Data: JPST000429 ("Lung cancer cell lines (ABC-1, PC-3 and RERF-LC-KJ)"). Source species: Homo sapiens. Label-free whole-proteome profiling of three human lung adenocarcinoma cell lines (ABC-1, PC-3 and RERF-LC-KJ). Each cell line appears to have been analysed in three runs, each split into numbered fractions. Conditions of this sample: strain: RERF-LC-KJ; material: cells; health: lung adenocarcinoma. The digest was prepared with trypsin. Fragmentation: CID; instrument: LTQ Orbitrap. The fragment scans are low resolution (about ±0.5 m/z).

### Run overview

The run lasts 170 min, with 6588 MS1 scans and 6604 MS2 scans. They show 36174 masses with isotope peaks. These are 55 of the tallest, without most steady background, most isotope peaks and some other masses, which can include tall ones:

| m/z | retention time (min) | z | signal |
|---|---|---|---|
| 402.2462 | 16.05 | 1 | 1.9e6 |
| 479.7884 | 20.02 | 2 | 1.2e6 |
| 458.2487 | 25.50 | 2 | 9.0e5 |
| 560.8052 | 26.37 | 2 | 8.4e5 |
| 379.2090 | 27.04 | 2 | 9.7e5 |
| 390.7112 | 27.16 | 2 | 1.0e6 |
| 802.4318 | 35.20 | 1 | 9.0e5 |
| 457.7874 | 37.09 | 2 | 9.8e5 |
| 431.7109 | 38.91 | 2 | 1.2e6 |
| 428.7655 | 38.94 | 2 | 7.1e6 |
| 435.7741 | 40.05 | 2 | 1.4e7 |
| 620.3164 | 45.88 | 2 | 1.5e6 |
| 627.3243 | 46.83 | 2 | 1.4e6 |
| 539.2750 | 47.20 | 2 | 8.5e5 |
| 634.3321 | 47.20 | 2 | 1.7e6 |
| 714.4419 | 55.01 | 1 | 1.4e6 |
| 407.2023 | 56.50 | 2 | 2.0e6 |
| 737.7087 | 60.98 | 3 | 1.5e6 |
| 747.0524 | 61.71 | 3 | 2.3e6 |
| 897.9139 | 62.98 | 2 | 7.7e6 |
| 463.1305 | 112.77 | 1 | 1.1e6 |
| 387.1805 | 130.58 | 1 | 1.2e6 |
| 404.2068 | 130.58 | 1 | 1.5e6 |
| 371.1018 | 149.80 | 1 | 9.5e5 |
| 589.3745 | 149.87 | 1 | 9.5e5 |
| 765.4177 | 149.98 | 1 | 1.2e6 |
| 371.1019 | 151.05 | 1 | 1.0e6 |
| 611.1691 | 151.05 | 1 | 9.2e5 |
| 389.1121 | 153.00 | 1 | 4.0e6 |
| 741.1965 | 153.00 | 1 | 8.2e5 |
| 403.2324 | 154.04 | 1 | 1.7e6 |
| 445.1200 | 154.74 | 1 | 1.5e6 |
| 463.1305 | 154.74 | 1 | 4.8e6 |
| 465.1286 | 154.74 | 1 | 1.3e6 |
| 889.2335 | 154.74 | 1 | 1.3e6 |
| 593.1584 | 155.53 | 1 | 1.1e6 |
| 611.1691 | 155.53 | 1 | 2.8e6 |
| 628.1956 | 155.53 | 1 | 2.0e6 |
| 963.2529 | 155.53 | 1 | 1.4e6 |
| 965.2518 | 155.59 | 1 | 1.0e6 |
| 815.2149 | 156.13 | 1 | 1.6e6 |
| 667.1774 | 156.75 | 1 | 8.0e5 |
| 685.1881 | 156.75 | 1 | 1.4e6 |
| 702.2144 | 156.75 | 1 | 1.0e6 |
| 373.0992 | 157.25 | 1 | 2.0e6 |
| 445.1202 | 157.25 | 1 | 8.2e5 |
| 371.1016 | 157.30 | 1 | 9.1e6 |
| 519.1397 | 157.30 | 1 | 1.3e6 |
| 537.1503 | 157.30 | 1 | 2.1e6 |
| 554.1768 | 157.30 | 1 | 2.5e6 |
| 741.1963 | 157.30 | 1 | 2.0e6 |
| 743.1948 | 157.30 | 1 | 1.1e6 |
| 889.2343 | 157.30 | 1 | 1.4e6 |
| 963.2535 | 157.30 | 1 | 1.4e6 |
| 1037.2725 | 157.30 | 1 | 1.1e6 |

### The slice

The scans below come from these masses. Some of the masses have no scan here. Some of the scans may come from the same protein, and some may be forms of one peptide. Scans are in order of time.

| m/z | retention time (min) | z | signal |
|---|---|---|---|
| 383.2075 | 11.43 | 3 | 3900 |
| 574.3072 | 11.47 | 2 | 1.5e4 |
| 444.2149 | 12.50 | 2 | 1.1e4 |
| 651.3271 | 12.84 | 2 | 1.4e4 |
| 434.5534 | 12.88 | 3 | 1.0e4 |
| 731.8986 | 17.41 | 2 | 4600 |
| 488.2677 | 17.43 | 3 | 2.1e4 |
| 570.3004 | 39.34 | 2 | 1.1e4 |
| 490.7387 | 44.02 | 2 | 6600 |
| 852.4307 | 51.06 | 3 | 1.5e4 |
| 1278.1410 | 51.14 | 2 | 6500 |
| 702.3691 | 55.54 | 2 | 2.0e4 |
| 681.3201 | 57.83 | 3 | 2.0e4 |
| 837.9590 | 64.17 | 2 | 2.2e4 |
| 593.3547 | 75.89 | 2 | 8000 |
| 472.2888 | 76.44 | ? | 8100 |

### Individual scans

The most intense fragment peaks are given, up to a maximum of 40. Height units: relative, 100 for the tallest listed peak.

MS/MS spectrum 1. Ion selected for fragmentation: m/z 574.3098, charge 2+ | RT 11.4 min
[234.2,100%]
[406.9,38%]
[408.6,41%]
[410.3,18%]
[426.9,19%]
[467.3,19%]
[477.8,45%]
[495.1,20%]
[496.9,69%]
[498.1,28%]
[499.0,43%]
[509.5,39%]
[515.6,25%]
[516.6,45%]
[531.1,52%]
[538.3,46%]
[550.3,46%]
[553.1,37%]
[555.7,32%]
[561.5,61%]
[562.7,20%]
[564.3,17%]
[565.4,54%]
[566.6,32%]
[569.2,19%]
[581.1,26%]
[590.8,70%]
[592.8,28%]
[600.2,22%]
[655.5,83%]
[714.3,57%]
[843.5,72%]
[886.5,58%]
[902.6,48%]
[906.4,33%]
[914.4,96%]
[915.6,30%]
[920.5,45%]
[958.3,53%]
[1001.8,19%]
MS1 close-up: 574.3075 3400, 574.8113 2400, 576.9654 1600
Assignments: 234.2 -> y(2), 564.3 -> y(6), 565.4 -> prec-H2O^2+, 655.5 -> b(7), 843.5 -> b(9), 914.4 -> b(10), 915.6 -> b(10) M+1, 920.5 -> y(10)
Call: ARPTGTASTASK, secure, 99%
Protein: Mucin-5B (MUC5B, Q9HC84)

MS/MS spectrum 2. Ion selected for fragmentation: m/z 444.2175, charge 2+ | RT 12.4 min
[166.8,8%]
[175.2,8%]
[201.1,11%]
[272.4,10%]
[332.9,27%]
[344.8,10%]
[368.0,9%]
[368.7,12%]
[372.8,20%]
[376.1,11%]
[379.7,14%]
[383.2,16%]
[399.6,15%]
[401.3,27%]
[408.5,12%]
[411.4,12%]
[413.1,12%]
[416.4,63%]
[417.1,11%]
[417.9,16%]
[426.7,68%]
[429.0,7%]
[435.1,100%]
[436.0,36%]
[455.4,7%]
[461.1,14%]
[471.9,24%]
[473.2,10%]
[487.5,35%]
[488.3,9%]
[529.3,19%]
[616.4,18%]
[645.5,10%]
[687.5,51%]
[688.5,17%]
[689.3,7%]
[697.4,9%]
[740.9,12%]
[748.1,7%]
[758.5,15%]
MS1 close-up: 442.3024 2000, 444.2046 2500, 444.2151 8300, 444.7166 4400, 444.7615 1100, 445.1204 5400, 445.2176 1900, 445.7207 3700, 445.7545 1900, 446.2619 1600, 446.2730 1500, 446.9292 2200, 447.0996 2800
Assignments: 175.2 -> y(1), 201.1 -> b(2), 272.4 -> y(2) or b(3), 383.2 -> b(4)-H2O, 401.3 -> b(4), 416.4 -> y(4), 435.1 -> prec-H2O^2+, 455.4 -> b(5)-NH3, 487.5 -> y(5), 488.3 -> y(5) M+1, 529.3 -> b(6), 616.4 -> y(6) or b(7), 687.5 -> y(7), 688.5 -> y(7) M+1
Call: AEAEAGSPR, secure, 99%
Protein: Epiplakin (EPPK1, P58107)

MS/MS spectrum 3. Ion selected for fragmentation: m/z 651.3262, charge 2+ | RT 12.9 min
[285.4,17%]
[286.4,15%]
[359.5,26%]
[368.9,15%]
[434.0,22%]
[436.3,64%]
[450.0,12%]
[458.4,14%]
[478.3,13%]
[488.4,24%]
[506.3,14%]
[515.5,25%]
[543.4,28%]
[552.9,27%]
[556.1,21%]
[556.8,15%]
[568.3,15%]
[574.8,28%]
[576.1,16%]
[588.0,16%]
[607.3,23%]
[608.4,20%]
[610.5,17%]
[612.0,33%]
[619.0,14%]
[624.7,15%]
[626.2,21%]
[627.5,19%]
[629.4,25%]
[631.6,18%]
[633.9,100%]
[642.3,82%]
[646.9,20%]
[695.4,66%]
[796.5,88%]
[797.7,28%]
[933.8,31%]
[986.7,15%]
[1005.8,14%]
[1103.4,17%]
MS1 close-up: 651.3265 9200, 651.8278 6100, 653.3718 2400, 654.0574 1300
Assignments: 436.3 -> y(4), 478.3 -> a(5), 506.3 -> b(5), 607.3 -> b(6), 642.3 -> prec-H2O^2+, 695.4 -> y(7), 796.5 -> y(8)
Call: TPVAHTTSASSSR, probable, 90%
Protein: Mucin-6 (MUC6, Q6W4X9)

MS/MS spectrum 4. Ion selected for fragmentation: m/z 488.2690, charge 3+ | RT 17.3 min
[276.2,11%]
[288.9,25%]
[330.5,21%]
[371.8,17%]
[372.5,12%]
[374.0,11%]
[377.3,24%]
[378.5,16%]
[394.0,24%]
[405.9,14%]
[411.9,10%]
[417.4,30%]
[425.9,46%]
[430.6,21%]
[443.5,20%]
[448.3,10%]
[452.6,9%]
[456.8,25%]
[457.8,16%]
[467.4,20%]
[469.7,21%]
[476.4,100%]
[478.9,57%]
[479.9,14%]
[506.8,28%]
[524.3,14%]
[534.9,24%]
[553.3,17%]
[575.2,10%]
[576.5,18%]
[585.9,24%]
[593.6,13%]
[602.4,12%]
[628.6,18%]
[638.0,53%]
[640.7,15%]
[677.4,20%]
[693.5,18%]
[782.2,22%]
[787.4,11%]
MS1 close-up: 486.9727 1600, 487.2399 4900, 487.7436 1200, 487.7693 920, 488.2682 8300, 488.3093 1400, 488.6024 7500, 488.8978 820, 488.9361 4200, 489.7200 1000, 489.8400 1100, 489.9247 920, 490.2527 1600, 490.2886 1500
Assignments: 276.2 -> y(2), 288.9 -> y(5)^2+, 377.3 -> y(3), 394.0 -> b(8)^2+, 425.9 -> y(12)^3+, 448.3 -> y(4), 478.9 -> y(9)-H2O^2+, 576.5 -> y(5), 602.4 -> y(11)^2+, 638.0 -> y(12)^2+, 677.4 -> y(6)
Call: STATKPTVTQATTR, secure, 99%
Protein: Mucin-6 (MUC6, Q6W4X9)

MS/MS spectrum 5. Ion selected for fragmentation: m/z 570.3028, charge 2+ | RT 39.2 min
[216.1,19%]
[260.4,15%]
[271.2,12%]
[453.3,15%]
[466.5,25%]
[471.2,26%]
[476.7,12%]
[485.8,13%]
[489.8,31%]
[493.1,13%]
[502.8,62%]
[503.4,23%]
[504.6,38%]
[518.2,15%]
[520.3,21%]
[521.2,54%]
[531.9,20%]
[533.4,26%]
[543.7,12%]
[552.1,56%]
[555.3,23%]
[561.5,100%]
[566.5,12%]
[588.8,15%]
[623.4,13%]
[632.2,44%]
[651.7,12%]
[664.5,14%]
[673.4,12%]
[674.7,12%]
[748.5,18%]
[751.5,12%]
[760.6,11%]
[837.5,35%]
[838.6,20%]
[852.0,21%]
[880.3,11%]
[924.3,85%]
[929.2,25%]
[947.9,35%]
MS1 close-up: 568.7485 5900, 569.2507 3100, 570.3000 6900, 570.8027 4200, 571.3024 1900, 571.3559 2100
Assignments: 216.1 -> b(2), 260.4 -> y(2), 471.2 -> b(5)-H2O, 552.1 -> y(4), 561.5 -> prec-H2O^2+, 751.5 -> b(7), 837.5 -> y(7), 838.6 -> y(7) M+1, 880.3 -> b(8), 924.3 -> y(8)
Call: SQSSVVYEIK, secure, 99%
Protein: Protocadherin Fat 1 (FAT1, Q14517)

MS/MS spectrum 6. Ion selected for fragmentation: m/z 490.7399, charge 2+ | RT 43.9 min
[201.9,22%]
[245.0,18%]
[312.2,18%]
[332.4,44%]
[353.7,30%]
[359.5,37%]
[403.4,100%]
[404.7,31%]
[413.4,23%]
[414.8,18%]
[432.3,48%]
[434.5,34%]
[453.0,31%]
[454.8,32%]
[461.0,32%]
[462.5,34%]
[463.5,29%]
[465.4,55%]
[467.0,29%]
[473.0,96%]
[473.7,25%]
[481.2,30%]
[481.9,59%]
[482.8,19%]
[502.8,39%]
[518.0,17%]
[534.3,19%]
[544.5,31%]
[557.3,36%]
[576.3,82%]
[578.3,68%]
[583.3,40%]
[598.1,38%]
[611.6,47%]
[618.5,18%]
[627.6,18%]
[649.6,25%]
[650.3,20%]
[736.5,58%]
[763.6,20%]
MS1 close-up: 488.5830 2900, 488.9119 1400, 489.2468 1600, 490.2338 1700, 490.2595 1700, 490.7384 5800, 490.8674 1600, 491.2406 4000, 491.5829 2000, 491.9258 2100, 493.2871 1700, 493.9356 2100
Assignments: 245.0 -> b(2), 332.4 -> b(3), 403.4 -> y(3), 481.9 -> prec-H2O^2+, 578.3 -> b(5), 649.6 -> y(5), 736.5 -> y(6)
Call: DESFVIDR, probable, 95%
Protein: Protocadherin Fat 1 (FAT1, Q14517)

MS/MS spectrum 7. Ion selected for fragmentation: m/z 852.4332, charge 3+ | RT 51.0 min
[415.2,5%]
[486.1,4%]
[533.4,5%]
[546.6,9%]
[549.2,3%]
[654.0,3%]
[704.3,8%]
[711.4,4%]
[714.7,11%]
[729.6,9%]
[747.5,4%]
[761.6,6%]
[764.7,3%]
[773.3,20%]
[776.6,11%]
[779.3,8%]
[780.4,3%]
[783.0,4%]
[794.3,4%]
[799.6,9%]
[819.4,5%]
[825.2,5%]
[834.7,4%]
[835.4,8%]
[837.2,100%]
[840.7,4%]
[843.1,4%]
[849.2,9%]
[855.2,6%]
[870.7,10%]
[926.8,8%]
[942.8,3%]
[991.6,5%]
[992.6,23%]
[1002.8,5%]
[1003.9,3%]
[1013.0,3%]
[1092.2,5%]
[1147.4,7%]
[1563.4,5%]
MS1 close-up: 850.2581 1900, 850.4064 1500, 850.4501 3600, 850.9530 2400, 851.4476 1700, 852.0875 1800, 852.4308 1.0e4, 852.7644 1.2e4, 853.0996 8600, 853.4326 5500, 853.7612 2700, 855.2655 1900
Assignments: 533.4 -> y(5), 546.6 -> y(11)^2+, 773.3 -> b(16)-H2O^2+, 835.4 -> b(8), 926.8 -> y(19)^2+, 992.6 -> y(10)
Call: VVTTMATMPTATASTVPSSSTVGTTR, probable, 90%
Protein: Mucin-5B (MUC5B, Q9HC84)

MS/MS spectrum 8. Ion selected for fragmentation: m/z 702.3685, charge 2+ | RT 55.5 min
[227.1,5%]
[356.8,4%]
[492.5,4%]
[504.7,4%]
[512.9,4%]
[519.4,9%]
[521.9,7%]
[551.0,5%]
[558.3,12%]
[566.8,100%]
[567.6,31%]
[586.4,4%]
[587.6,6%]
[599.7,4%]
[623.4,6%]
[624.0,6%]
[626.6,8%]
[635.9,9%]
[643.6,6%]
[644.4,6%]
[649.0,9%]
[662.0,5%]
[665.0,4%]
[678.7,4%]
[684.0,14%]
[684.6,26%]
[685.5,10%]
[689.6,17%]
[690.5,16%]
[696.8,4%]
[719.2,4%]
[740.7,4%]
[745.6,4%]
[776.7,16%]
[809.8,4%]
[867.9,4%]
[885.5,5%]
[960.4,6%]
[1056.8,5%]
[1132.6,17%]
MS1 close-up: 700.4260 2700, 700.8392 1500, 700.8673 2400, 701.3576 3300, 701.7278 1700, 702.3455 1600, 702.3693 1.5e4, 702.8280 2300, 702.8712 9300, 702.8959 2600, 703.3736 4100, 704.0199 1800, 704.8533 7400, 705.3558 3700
Assignments: 519.4 -> y(4), 566.8 -> y(11)^2+, 623.4 -> y(12)^2+, 776.7 -> y(7), 885.5 -> b(10), 1132.6 -> y(11)
Call: SALPGTTGSLGTWR, probable, 85%
Protein: Mucin-5B (MUC5B, Q9HC84)

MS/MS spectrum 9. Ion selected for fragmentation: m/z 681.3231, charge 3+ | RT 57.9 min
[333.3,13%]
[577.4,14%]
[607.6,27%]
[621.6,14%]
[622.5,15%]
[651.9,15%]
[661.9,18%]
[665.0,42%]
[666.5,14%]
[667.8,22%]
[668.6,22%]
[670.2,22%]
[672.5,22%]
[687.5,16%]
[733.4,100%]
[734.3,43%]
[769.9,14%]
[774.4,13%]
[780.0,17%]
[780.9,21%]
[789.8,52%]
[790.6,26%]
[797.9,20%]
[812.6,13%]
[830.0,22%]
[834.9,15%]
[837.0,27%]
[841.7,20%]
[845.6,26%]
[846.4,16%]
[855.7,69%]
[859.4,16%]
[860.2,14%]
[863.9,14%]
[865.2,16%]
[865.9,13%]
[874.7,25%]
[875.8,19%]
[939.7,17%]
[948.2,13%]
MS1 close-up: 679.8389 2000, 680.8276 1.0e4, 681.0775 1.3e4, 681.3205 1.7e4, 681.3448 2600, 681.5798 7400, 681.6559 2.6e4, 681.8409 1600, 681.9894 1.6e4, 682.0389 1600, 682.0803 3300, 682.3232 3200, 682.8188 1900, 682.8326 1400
Assignments: 333.3 -> b(3), 577.4 -> b(5), 672.5 -> b(12)^2+, 733.4 -> y(13)^2+, 789.8 -> y(14)^2+, 855.7 -> y(15)^2+
Call: FGQMLGSNMTEFHSQISK, probable, 85%

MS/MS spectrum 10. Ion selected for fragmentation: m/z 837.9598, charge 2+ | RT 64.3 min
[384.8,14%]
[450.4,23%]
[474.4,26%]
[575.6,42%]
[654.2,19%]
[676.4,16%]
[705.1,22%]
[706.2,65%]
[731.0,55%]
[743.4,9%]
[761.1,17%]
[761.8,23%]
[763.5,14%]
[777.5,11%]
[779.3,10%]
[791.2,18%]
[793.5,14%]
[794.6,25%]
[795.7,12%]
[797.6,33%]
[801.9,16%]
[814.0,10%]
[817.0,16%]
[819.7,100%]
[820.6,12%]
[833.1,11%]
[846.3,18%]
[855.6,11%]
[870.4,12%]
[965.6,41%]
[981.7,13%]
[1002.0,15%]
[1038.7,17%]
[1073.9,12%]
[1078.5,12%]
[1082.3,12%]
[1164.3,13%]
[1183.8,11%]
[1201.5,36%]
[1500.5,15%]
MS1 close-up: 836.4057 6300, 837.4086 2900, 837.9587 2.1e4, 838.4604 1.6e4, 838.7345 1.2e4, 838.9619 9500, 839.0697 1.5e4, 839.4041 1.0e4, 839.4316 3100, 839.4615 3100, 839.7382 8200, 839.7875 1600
Assignments: 474.4 -> y(4), 575.6 -> y(5), 676.4 -> y(6), 731.0 -> y(13)^2+, 777.5 -> y(7), 797.6 -> b(7), 965.6 -> y(9), 981.7 -> b(9)-H2O, 1078.5 -> y(10), 1183.8 -> b(11)-H2O, 1201.5 -> b(11)
Call: TLPVWISTTTTPTTR, secure, 99%
Protein: Mucin-5B (MUC5B, Q9HC84)

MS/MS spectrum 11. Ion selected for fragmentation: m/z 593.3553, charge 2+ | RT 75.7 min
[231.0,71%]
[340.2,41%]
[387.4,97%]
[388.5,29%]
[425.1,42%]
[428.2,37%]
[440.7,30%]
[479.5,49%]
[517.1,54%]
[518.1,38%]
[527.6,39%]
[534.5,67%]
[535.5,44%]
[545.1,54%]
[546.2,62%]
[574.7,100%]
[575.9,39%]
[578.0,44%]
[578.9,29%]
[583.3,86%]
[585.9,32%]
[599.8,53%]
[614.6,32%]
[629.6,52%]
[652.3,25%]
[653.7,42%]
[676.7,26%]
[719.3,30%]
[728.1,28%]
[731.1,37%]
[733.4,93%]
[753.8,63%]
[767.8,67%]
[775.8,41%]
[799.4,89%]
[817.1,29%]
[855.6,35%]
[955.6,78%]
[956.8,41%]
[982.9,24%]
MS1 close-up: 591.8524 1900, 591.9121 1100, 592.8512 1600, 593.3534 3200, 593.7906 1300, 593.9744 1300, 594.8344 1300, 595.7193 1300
Assignments: 231.0 -> y(2), 340.2 -> b(3), 534.5 -> y(4), 652.3 -> b(6), 733.4 -> y(6), 799.4 -> b(7), 955.6 -> b(8)
Call: LLLIQAFRPD, probable, 95%
Protein: Cytoplasmic dynein 1 heavy chain 1 (DYNC1H1, Q14204)

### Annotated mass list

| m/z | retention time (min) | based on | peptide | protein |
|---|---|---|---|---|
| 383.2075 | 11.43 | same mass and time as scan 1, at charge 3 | ARPTGTASTASK | MUC5B |
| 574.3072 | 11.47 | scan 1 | ARPTGTASTASK | MUC5B |
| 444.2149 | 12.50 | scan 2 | AEAEAGSPR | EPPK1 |
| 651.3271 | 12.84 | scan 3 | TPVAHTTSASSSR | MUC6 |
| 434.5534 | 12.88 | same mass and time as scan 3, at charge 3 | TPVAHTTSASSSR | MUC6 |
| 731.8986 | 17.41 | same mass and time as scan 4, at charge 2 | STATKPTVTQATTR | MUC6 |
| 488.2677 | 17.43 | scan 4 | STATKPTVTQATTR | MUC6 |
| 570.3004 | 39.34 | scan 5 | SQSSVVYEIK | FAT1 |
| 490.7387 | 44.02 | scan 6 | DESFVIDR | FAT1 |
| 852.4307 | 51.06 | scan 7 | VVTTMATMPTATASTVPSSSTVGTTR | MUC5B |
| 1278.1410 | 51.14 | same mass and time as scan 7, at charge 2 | VVTTMATMPTATASTVPSSSTVGTTR | MUC5B |
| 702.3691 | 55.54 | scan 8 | SALPGTTGSLGTWR | MUC5B |
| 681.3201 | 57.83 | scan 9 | FGQMLGSNMTEFHSQISK | - |
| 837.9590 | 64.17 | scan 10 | TLPVWISTTTTPTTR | MUC5B |
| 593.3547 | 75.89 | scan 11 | LLLIQAFRPD | DYNC1H1 |
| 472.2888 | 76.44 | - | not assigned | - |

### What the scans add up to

- Scans 1, 7, 8 and 10: 4 peptides of Mucin-5B (MUC5B, Q9HC84). These scans cover residues 1697-1710, 1727-1738, 2629-2643 and 4879-4904 of its 5762 residues.
- Scans 3 and 4: 2 peptides of Mucin-6 (MUC6, Q6W4X9). These scans cover residues 1294-1307 and 1949-1961 of its 2439 residues.
- Scans 5 and 6: 2 peptides of Protocadherin Fat 1 (FAT1, Q14517). These scans cover residues 1693-1702 and 2748-2755 of its 4588 residues.